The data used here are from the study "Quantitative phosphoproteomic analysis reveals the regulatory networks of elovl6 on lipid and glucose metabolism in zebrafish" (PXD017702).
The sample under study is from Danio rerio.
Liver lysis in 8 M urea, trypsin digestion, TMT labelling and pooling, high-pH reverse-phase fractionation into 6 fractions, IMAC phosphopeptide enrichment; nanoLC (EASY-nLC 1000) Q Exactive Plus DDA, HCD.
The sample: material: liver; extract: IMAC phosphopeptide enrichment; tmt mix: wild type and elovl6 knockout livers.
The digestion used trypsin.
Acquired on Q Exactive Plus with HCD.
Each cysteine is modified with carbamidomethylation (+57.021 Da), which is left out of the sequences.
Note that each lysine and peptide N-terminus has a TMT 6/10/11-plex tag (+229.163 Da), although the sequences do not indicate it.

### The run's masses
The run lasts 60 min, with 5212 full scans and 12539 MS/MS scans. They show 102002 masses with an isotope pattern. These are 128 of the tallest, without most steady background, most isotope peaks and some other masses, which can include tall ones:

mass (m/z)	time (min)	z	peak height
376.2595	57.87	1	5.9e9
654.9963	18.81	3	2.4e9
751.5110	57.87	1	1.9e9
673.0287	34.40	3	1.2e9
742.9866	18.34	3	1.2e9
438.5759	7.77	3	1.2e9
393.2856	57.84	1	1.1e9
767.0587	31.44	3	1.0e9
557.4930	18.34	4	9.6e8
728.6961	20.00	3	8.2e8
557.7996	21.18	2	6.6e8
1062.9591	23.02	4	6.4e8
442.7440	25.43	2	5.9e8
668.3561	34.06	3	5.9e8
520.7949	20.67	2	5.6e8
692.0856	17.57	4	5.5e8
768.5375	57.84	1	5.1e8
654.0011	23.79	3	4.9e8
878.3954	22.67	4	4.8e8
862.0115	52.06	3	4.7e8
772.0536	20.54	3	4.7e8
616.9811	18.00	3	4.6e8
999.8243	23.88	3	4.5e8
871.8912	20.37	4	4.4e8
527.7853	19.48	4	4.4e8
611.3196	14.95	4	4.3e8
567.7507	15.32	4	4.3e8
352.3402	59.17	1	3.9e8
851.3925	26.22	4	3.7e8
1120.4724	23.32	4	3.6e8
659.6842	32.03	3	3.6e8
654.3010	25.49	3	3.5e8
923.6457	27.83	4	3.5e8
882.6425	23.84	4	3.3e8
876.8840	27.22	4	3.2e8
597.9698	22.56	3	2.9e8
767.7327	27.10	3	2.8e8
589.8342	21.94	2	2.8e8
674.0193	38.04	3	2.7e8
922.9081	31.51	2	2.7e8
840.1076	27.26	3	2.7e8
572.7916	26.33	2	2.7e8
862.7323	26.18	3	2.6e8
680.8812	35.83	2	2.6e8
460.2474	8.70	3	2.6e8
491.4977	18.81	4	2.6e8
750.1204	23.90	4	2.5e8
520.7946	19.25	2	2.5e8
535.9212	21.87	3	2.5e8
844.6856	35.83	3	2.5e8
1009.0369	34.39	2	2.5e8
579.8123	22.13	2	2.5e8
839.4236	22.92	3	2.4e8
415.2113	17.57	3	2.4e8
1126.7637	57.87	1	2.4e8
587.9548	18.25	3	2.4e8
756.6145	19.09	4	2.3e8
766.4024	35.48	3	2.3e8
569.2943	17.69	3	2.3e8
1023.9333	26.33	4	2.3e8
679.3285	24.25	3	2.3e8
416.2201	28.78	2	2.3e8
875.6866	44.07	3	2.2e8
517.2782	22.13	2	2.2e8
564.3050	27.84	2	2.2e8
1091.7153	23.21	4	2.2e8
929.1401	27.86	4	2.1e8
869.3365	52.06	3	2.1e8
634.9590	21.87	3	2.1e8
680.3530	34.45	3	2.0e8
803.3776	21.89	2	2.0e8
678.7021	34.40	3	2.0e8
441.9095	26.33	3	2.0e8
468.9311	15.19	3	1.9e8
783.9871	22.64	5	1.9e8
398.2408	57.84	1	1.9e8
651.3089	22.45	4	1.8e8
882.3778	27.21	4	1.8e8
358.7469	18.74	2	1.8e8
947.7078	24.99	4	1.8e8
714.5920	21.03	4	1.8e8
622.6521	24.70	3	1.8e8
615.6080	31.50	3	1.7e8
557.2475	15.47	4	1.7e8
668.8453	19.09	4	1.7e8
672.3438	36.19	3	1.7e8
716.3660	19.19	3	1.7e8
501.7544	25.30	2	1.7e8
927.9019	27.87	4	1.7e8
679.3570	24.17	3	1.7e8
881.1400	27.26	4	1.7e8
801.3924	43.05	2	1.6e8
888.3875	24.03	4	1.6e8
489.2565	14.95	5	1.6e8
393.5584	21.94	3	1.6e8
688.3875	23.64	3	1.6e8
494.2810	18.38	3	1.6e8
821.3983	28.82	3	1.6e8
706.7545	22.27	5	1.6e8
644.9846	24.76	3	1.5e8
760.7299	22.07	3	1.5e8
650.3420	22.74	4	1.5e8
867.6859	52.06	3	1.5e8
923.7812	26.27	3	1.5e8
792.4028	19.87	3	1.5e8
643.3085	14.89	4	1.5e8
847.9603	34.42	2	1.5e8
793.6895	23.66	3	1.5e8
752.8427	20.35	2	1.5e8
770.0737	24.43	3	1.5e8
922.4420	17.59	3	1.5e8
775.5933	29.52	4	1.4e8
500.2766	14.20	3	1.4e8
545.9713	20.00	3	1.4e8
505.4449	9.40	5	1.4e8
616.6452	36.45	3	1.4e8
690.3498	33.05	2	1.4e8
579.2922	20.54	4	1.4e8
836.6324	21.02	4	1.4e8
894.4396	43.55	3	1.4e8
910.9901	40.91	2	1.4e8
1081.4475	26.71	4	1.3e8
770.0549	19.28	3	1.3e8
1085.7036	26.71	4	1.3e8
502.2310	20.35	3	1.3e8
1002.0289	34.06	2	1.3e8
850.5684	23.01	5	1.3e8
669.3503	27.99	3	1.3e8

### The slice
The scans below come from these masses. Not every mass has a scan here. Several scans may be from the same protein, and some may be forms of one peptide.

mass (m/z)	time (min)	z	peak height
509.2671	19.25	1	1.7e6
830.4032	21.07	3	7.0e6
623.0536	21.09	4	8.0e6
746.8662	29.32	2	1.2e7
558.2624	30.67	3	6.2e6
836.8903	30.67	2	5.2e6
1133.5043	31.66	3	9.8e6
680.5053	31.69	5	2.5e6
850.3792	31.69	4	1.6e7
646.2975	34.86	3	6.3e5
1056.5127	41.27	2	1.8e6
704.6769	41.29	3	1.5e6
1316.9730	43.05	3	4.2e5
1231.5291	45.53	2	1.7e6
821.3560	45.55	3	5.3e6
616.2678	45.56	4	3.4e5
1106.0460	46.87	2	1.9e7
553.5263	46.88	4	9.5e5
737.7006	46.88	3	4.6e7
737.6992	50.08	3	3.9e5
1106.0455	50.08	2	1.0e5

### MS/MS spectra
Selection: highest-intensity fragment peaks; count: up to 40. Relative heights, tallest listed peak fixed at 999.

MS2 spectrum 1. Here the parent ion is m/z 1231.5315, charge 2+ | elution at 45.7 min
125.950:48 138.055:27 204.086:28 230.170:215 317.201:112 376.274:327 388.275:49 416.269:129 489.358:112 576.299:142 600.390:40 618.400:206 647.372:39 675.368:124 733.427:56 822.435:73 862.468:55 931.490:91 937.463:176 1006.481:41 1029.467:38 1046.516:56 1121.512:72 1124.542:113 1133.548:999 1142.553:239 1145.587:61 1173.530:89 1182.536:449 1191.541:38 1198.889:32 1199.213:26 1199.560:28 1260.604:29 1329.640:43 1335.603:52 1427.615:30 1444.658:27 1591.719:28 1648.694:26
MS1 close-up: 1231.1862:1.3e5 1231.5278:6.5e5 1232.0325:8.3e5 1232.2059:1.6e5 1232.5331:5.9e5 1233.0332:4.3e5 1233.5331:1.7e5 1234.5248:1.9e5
Shortlist:
1. SVCVFDS[Phospho]DVDS[Phospho]EDEIK - 99%
Source protein: Nucleolar protein 8 (nol8, A0A8M2BLC0)
Assignments: y1 at 376.274; y2 at 489.358; y3 at 618.400; y4 at 733.427; y5 at 862.468; y6 at 1029.467; b1 at 317.201; b2 at 416.269; b3 at 576.299; b4 at 675.368; b5 at 822.435; b6 at 937.463; y3-H2O at 600.390; y6-H3PO4 at 931.490; y7-H3PO4 at 1046.516; y8-H3PO4 at 1145.587; y9-H3PO4 at 1260.604; y10-H3PO4 at 1427.615; b7-H3PO4 at 1006.481; b8-H3PO4 at 1121.512; b10-H3PO4 at 1335.603; a2 at 388.275; a4 at 647.372; prec-H3PO4++ at 1182.536; whole tag at 230.170

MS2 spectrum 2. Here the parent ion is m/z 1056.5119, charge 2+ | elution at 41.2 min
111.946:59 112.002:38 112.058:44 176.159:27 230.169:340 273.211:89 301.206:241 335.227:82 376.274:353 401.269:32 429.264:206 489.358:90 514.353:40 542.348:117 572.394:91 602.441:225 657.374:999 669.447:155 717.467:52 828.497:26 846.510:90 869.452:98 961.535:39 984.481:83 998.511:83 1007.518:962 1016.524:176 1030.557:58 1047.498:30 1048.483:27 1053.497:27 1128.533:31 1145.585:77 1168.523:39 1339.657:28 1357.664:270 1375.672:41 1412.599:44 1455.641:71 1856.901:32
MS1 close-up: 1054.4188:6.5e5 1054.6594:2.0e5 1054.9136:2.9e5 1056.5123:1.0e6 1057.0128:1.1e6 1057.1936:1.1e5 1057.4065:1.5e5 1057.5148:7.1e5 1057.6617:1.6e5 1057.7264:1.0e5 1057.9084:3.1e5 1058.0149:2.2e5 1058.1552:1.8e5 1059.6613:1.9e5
Shortlist:
1. AQLDPDDS[Phospho]DEDLLK - 99%
Source protein: Cation-independent mannose 6-phosphate receptor (igf2r, Q2TTK0)
Assignments: y1 at 376.274; y2 at 489.358; y3 at 602.441; y4 at 717.467; y5 at 846.510; y6 at 961.535; y7 at 1128.533; y10 at 1455.641; b1 at 301.206; b2 at 429.264; b3 at 542.348; b4 at 657.374; b6 at 869.452; b7 at 984.481; y5-H2O at 828.497; y7-H3PO4 at 1030.557; y8-H3PO4 at 1145.585; y10-H3PO4 at 1357.664; b8-H3PO4 at 1053.497; b9-H3PO4 at 1168.523; b11-H3PO4 at 1412.599; a1 at 273.211; a2 at 401.269; a3 at 514.353; prec-H3PO4++ at 1007.518; prec-H2O++ at 1047.498; whole tag at 230.169

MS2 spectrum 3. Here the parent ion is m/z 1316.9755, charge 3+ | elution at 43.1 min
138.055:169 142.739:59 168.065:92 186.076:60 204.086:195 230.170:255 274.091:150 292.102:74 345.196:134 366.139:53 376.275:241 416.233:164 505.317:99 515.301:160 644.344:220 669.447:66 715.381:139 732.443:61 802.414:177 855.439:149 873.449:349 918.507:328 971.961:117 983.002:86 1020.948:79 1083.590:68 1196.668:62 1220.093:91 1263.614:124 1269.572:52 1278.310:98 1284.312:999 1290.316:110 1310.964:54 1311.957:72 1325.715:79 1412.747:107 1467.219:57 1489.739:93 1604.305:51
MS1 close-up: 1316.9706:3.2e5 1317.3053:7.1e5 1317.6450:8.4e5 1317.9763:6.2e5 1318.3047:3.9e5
Shortlist:
1. DAVEASAPLLESPQSALPEEEARS[Phospho]EDGEQVEK - 98%
Source protein: Testis-expressed 264, ER-phagy receptor a (tex264a, Q6P018)
Assignments: y1 at 376.275; y2 at 505.317; y4 at 732.443; y6 at 918.507; y15++ at 1020.948; b1 at 345.196; b2 at 416.233; b3 at 515.301; b4 at 644.344; b5 at 715.381; b6 at 802.414; b7 at 873.449; b9 at 1083.590; b10 at 1196.668; b11 at 1325.715; b12 at 1412.747; y15-H3PO4++ at 971.961; y20-H3PO4++ at 1220.093; y21-H3PO4++ at 1263.614; y25-H3PO4++ at 1489.739; y28-H3PO4++ at 1604.305; b7-H2O at 855.439; b26-H3PO4++ at 1467.219; prec-H3PO4+++ at 1284.312; prec-H2O+++ at 1310.964; whole tag at 230.170

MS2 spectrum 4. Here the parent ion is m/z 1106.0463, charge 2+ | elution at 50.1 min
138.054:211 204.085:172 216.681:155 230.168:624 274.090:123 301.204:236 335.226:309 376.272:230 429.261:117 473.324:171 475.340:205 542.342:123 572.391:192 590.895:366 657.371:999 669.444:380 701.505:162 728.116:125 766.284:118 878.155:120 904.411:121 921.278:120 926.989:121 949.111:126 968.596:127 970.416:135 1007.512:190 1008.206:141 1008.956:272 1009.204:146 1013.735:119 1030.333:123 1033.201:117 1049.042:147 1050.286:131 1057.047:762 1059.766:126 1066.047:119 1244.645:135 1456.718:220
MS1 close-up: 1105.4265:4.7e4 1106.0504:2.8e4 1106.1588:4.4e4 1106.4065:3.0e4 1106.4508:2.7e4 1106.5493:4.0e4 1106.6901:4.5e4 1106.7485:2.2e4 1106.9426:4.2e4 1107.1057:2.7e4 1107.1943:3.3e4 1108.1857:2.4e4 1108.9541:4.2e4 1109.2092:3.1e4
Against scan 2, the neutral mass is about 99.07 Da heavier. Recurring here: that scan's b1, b2, b3 and b4. Shifted by that mass: that scan's y1 to 475.340 (y2 here), y3 to 701.505 (y4 here).
Shortlist:
1. AQLDPDDS[Phospho]DEDLLKV - 99%
Source protein: Cation-independent mannose 6-phosphate receptor (igf2r, Q2TTK0)
Assignments: y2 at 475.340; y4 at 701.505; b1 at 301.204; b2 at 429.261; b3 at 542.342; b4 at 657.371; y9-H3PO4 at 1244.645; y11-H3PO4 at 1456.718; prec-H3PO4++ at 1057.047; whole tag at 230.168

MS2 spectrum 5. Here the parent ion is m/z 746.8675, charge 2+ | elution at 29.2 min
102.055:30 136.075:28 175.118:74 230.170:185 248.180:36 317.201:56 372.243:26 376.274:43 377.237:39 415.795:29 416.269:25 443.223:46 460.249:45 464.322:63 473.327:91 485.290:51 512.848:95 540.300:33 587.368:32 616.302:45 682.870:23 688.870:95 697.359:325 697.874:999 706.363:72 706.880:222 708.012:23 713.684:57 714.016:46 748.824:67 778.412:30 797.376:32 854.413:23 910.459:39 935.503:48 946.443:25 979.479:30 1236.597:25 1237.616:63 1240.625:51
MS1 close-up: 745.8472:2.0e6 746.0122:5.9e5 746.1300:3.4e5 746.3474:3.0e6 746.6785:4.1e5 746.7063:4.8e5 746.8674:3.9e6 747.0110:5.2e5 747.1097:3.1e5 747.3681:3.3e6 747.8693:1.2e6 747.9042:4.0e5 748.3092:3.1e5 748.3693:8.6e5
Shortlist:
1. SVS[Phospho]LSSYPTSR - 99%
Source protein: Protein capicua homolog (cicb, A0A8M2BKS3)
Assignments: y1 at 175.118; y4 at 460.249; y7 at 797.376; y8 at 910.459; b1 at 317.201; b2 at 416.269; y4-NH3 at 443.223; y9-H3PO4 at 979.479; b3-H3PO4 at 485.290; b7-H3PO4 at 935.503; prec-H3PO4++ at 697.874; imm. Y at 136.075; whole tag at 230.170

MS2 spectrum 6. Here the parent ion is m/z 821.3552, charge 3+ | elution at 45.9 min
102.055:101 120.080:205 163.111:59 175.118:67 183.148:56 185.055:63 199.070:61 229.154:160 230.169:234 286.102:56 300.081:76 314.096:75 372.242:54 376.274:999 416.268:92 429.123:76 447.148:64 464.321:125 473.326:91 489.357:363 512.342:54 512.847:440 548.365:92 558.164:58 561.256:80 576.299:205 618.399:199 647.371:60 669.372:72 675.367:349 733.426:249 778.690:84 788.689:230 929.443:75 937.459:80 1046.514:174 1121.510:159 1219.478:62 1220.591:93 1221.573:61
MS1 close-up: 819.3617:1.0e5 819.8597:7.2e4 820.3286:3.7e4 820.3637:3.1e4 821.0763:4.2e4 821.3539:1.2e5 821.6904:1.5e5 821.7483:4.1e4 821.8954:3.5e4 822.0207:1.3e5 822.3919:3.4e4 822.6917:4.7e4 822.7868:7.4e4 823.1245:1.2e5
The same neutral mass as scan 1, in a different charge state and at about the same time. The peaks in common include that scan's b2, b3, b4, b6, y1, y2, y3 and y4.
Shortlist:
1. SVCVFDS[Phospho]DVDS[Phospho]EDEIK - 99%
Source protein: Nucleolar protein 8 (nol8, A0A8M2BLC0)
Assignments: y1 at 376.274; y2 at 489.357; y3 at 618.399; y4 at 733.426; b2 at 416.268; b3 at 576.299; b4 at 675.367; b6 at 937.459; b8 at 1219.478; y7-H3PO4 at 1046.514; b8-H3PO4 at 1121.510; a4 at 647.371; prec-H3PO4+++ at 788.689; imm. E at 102.055; imm. F at 120.080; whole tag at 230.169

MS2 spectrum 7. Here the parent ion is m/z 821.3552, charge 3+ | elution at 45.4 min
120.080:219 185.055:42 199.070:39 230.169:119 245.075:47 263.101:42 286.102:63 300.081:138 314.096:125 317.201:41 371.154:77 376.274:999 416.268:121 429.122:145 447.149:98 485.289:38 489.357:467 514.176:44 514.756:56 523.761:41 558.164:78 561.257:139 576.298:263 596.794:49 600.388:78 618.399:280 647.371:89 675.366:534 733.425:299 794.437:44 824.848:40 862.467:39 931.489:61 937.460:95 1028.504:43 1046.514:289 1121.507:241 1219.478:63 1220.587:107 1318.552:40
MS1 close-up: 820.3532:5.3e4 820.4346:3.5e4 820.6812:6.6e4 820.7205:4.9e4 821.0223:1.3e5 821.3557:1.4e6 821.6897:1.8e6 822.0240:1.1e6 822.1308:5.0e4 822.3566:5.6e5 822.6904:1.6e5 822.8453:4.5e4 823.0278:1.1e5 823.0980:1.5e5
Same precursor as scan 6. Shared peaks include scan 6's b3, b4, b6, b8, y1, y2, y3 and y4.
Shortlist:
1. SVCVFDS[Phospho]DVDS[Phospho]EDEIK - 99%
Source protein: Nucleolar protein 8 (nol8, A0A8M2BLC0)
Assignments: y1 at 376.274; y2 at 489.357; y3 at 618.399; y4 at 733.425; y5 at 862.467; b1 at 317.201; b2 at 416.268; b3 at 576.298; b4 at 675.366; b6 at 937.460; b8 at 1219.478; b9 at 1318.552; y3-H2O at 600.388; y6-H3PO4 at 931.489; y7-H3PO4 at 1046.514; y7-H3PO4++ at 523.761; b8-H3PO4 at 1121.507; a4 at 647.371; internal-ED at 245.075; internal-FD at 263.101; imm. F at 120.080; whole tag at 230.169

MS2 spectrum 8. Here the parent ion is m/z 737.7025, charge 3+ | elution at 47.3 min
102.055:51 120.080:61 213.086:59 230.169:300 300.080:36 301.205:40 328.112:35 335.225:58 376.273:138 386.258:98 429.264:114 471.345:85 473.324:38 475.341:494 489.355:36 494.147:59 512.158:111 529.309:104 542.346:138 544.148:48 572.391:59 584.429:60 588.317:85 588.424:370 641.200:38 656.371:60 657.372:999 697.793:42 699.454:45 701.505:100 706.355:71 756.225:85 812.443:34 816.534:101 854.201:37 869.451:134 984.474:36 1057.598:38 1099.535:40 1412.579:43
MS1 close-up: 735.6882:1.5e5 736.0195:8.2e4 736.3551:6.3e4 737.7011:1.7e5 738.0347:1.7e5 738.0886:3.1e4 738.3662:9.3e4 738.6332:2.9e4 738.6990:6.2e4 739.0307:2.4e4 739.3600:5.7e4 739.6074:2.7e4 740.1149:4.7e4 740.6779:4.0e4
Same neutral mass as scan 4, in a different charge state, but 3 min earlier. Recurring here: scan 4's b1, b2, b3, b4, y2 and y4.
Shortlist:
1. AQLDPDDS[Phospho]DEDLLKV - 99%
Source protein: Cation-independent mannose 6-phosphate receptor (igf2r, Q2TTK0)
Assignments: y2 at 475.341; y3 at 588.424; y4 at 701.505; y5 at 816.534; b1 at 301.205; b2 at 429.264; b3 at 542.346; b4 at 657.372; b6 at 869.451; b7 at 984.474; internal-DP at 213.086; internal-DPD at 328.112; internal-LK at 471.345; internal-LLK at 584.429; internal-DLLK at 699.454; imm. E at 102.055; whole tag at 230.169

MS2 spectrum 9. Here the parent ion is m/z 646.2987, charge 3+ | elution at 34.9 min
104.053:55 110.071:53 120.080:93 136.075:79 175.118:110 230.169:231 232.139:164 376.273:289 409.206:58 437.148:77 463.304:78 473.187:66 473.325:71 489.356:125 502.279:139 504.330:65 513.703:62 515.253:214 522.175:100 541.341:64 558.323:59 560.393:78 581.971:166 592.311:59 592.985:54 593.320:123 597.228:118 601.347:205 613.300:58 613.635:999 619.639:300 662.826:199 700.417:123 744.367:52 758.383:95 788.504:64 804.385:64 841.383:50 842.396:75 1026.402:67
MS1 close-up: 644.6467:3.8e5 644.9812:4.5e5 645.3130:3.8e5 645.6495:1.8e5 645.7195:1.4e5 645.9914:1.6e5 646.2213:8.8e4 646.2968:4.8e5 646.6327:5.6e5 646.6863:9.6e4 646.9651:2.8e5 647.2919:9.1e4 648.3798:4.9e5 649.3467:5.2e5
Shortlist:
1. ATLANIPVGS[Phospho]Y[Phospho]DGGGR - 40%
2. something else - 60%
Source protein: Protein capicua homolog (cicb, A0A8M2BKS3), if the peptide is right
Assignments: y1 at 175.118; y2 at 232.139; b5 at 700.417; y10-H3PO4 at 1026.402; y10-H3PO4++ at 513.703; prec-H3PO4+++ at 613.635; imm. Y at 136.075; whole tag at 230.169

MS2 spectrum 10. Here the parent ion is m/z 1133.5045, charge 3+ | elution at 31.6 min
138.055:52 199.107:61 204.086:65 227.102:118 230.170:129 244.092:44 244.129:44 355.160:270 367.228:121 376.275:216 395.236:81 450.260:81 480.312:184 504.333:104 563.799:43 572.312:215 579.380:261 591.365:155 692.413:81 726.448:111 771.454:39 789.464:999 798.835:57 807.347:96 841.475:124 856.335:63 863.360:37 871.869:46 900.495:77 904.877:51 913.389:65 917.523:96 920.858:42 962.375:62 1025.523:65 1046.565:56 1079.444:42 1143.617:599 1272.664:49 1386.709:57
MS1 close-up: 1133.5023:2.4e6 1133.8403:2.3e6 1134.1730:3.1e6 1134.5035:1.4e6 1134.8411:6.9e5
Shortlist:
1. HIVFDS[Phospho]DEDDNDETANEPEQPTSQK - 99%
Source protein: Nucleolar protein 8 (nol8, A0A8M2BLC0)
Assignments: y1 at 376.275; y2 at 504.333; y3 at 591.365; y4 at 692.413; y5 at 789.464; y5++ at 395.236; y6 at 917.523; y7 at 1046.565; y8 at 1143.617; y8++ at 572.312; y9 at 1272.664; y10 at 1386.709; b1 at 367.228; b2 at 480.312; b3 at 579.380; b4 at 726.448; b5 at 841.475; b12++ at 856.335; b13++ at 920.858; y5-H2O at 771.454; y6-NH3 at 900.495; y6-H2O++ at 450.260; y8-NH3++ at 563.799; b7-H3PO4 at 1025.523; b12-H3PO4++ at 807.347; b13-H3PO4++ at 871.869; b14-H2O++ at 962.375; b17-H3PO4++ at 1079.444; internal-PT at 199.107; internal-EP at 227.102; internal-NE at 244.092; internal-PEQ at 355.160; whole tag at 230.170

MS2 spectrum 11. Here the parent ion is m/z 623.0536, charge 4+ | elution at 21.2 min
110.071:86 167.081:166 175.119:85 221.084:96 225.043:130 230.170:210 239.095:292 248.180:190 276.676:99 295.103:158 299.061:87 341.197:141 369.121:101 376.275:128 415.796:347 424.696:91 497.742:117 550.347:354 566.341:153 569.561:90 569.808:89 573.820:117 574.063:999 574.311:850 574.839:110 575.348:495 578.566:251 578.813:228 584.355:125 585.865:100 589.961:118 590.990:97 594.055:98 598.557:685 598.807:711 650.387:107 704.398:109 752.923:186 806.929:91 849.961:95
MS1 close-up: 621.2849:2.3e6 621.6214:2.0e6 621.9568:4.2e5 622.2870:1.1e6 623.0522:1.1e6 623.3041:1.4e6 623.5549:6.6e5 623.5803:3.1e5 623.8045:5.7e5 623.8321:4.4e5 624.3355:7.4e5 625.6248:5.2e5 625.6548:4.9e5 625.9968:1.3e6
Shortlist:
1. RPS[Phospho]ES[Phospho]EDEAPGDKPK - 99%
Source protein: A kinase (PRKA) anchor protein 12b (akap12b, A0A0R4IC31)
Assignments: y1 at 376.275; y3++ at 415.796; y6++ at 550.347; y7++ at 585.865; y8++ at 650.387; y11-H3PO4++ at 806.929; b3-H3PO4++ at 276.676; b4-H3PO4++ at 341.197; b5-H3PO4++ at 424.696; prec-H3PO4++++ at 598.557; whole tag at 230.170; prec-H3PO4++++ 13C at 598.807

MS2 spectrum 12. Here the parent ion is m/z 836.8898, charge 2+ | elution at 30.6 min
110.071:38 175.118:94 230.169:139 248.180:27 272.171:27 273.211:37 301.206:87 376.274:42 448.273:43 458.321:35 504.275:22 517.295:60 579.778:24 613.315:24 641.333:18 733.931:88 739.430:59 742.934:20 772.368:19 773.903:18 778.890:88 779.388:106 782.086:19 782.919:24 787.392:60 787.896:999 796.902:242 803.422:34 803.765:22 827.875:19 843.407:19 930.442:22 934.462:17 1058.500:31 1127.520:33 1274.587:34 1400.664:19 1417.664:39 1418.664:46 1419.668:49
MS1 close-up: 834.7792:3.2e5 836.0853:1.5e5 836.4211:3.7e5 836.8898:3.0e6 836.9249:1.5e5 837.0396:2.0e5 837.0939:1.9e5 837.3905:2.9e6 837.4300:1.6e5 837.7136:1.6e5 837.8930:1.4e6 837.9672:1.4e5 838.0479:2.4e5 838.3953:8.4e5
Shortlist:
1. AFS[Phospho]QSAMHSLER - 99%
Source protein: Protein capicua homolog (cicb, A0A8M2BKS3)
Assignments: y1 at 175.118; y4 at 504.275; y5 at 641.333; y6 at 772.368; y7 at 843.407; y8 at 930.442; y9 at 1058.500; b1 at 301.206; b2 at 448.273; y10-H3PO4 at 1127.520; y11-H3PO4 at 1274.587; b3-H3PO4 at 517.295; b6-H3PO4 at 803.422; b7-H3PO4 at 934.462; b9-H3PO4++ at 579.778; b11-H3PO4 at 1400.664; a1 at 273.211; prec-H3PO4++ at 787.896; prec-H2O++ at 827.875; imm. H at 110.071; whole tag at 230.169

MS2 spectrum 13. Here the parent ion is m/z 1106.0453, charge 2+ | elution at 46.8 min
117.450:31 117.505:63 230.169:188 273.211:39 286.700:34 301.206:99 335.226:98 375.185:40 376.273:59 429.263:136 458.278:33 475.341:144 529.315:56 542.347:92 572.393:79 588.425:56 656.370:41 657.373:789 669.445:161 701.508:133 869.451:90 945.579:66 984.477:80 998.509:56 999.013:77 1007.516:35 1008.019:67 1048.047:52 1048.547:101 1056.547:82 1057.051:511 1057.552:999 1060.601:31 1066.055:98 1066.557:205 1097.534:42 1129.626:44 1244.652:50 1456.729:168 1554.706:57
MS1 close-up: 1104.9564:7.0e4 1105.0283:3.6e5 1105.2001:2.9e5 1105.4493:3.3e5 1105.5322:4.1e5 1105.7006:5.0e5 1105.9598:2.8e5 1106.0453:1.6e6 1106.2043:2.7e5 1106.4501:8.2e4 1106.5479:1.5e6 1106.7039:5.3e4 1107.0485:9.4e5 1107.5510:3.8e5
The same precursor as scan 4, but 3 min earlier. Recurring here: that scan's b1, b2, b3, b4, y2 and y4.
Shortlist:
1. AQLDPDDS[Phospho]DEDLLKV - 99%
Source protein: Cation-independent mannose 6-phosphate receptor (igf2r, Q2TTK0)
Assignments: y2 at 475.341; y3 at 588.425; y4 at 701.508; y6 at 945.579; y7 at 1060.601; y11 at 1554.706; b1 at 301.206; b2 at 429.263; b3 at 542.347; b4 at 657.373; b6 at 869.451; b7 at 984.477; y8-H3PO4 at 1129.626; y9-H3PO4 at 1244.652; y11-H3PO4 at 1456.729; b14-H3PO4++ at 998.509; a1 at 273.211; prec-H3PO4++ at 1057.051; prec-NH3++ at 1097.534; whole tag at 230.169; b14-H3PO4++ 13C at 999.013; prec-H3PO4++ 13C at 1057.552

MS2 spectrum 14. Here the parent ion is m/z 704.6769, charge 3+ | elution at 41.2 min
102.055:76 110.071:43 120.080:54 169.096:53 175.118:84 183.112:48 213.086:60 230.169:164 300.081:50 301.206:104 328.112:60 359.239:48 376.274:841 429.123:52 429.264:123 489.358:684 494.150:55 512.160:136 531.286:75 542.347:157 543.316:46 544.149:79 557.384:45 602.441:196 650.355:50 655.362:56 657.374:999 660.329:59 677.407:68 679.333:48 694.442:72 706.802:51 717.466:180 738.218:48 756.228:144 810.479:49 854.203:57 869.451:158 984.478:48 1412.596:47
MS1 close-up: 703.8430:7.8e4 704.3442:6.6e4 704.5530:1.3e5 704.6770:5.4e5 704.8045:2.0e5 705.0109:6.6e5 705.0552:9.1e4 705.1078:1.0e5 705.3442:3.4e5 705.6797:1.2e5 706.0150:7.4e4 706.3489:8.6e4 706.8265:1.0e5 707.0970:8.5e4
The same neutral mass as scan 2, at another charge and at about the same time. Shared peaks include scan 2's b3, b4, b6, b7, y1, y2, y3 and y4.
Shortlist:
1. AQLDPDDS[Phospho]DEDLLK - 99%
Source protein: Cation-independent mannose 6-phosphate receptor (igf2r, Q2TTK0)
Assignments: y1 at 376.274; y2 at 489.358; y3 at 602.441; y4 at 717.466; y4++ at 359.239; b1 at 301.206; b2 at 429.264; b3 at 542.347; b4 at 657.374; b6 at 869.451; b7 at 984.478; y10-H3PO4++ at 679.333; b11-H3PO4 at 1412.596; internal-DP at 213.086; internal-DPD at 328.112; imm. E at 102.055; whole tag at 230.169

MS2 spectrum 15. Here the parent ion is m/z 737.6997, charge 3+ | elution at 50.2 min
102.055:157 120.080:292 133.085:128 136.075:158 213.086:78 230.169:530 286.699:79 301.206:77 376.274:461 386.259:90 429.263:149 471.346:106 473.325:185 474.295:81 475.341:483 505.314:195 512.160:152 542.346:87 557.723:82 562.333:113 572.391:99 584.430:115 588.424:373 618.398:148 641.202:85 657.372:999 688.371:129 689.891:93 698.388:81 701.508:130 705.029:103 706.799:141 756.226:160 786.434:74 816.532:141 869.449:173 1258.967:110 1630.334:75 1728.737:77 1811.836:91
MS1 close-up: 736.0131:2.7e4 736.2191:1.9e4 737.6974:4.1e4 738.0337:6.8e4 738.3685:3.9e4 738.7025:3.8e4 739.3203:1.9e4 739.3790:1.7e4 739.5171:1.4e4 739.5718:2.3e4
The same neutral mass as scan 4, at another charge and at about the same time. Shared peaks include scan 4's b1, b2, b3, b4, y2 and y4.
Shortlist:
1. AQLDPDDS[Phospho]DEDLLKV - 99%
Source protein: Cation-independent mannose 6-phosphate receptor (igf2r, Q2TTK0)
Assignments: y2 at 475.341; y3 at 588.424; y4 at 701.508; y5 at 816.532; b1 at 301.206; b2 at 429.263; b3 at 542.346; b4 at 657.372; b6 at 869.449; prec-H3PO4+++ at 705.029; internal-LLK at 584.430; imm. E at 102.055; whole tag at 230.169

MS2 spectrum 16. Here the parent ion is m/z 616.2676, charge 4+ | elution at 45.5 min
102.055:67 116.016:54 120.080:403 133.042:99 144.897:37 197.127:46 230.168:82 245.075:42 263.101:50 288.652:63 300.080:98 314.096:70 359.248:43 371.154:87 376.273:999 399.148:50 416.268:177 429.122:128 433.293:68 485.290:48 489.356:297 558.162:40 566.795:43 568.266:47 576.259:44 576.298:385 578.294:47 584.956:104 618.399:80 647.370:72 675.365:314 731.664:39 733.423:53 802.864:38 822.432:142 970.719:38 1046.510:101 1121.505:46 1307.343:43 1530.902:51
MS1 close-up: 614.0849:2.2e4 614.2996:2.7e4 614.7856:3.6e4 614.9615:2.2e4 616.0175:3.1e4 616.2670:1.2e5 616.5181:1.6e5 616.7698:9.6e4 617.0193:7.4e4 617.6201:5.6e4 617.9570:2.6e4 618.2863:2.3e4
The same neutral mass as scan 6, in a different charge state and at about the same time. The peaks in common include that scan's b2, b3, b4, y1, y2, y3 and y4.
Shortlist:
1. SVCVFDS[Phospho]DVDS[Phospho]EDEIK - 99%
Source protein: Nucleolar protein 8 (nol8, A0A8M2BLC0)
Assignments: y1 at 376.273; y2 at 489.356; y3 at 618.399; y4 at 733.423; b2 at 416.268; b3 at 576.298; b4 at 675.365; b5 at 822.432; y1-NH3 at 359.248; y7-H3PO4 at 1046.510; b8-H3PO4 at 1121.505; a4 at 647.370; internal-ED at 245.075; internal-FD at 263.101; imm. E at 102.055; imm. F at 120.080; imm. C(cam) at 133.042; whole tag at 230.168

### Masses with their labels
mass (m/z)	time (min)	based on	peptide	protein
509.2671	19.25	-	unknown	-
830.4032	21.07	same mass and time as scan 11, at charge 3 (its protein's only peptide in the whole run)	RPS[Phospho]ES[Phospho]EDEAPGDKPK	akap12b (rests on one peptide)
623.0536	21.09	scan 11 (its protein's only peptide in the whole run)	RPS[Phospho]ES[Phospho]EDEAPGDKPK	akap12b (rests on one peptide)
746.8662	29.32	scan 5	SVS[Phospho]LSSYPTSR	cicb
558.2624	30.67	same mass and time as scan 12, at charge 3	AFS[Phospho]QSAMHSLER	cicb
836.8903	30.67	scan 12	AFS[Phospho]QSAMHSLER	cicb
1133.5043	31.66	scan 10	HIVFDS[Phospho]DEDDNDETANEPEQPTSQK	nol8
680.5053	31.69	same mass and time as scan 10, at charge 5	HIVFDS[Phospho]DEDDNDETANEPEQPTSQK	nol8
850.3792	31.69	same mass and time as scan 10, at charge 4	HIVFDS[Phospho]DEDDNDETANEPEQPTSQK	nol8
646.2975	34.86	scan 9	ATLANIPVGS[Phospho]Y[Phospho]DGGGR (only a guess)	cicb, if the peptide is right
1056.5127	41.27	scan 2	AQLDPDDS[Phospho]DEDLLK	igf2r
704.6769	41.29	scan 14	AQLDPDDS[Phospho]DEDLLK	igf2r
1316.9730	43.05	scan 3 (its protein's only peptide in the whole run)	DAVEASAPLLESPQSALPEEEARS[Phospho]EDGEQVEK	tex264a (rests on one peptide)
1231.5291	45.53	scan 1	SVCVFDS[Phospho]DVDS[Phospho]EDEIK	nol8
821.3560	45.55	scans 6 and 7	SVCVFDS[Phospho]DVDS[Phospho]EDEIK	nol8
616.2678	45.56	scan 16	SVCVFDS[Phospho]DVDS[Phospho]EDEIK	nol8
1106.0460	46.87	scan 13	AQLDPDDS[Phospho]DEDLLKV	igf2r
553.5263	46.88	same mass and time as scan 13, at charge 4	AQLDPDDS[Phospho]DEDLLKV	igf2r
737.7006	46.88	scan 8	AQLDPDDS[Phospho]DEDLLKV	igf2r
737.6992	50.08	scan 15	AQLDPDDS[Phospho]DEDLLKV	igf2r
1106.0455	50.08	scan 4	AQLDPDDS[Phospho]DEDLLKV	igf2r

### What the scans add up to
- Scans 1, 6, 7, 10 and 16: 2 peptides of Nucleolar protein 8 (nol8, A0A8M2BLC0). These scans cover residues 259-274 and 838-862 of its 1230 residues.
- Scans 2, 4, 8, 13, 14 and 15: 2 peptides of Cation-independent mannose 6-phosphate receptor (igf2r, Q2TTK0). These scans cover residues 2445-2459 of its 2459 residues.
- Scans 5 and 12: 2 peptides of Protein capicua homolog (cicb, A0A8M2BKS3). These scans cover residues 1533-1544 and 1654-1664 of its 2632 residues. Scan 9 may belong here too.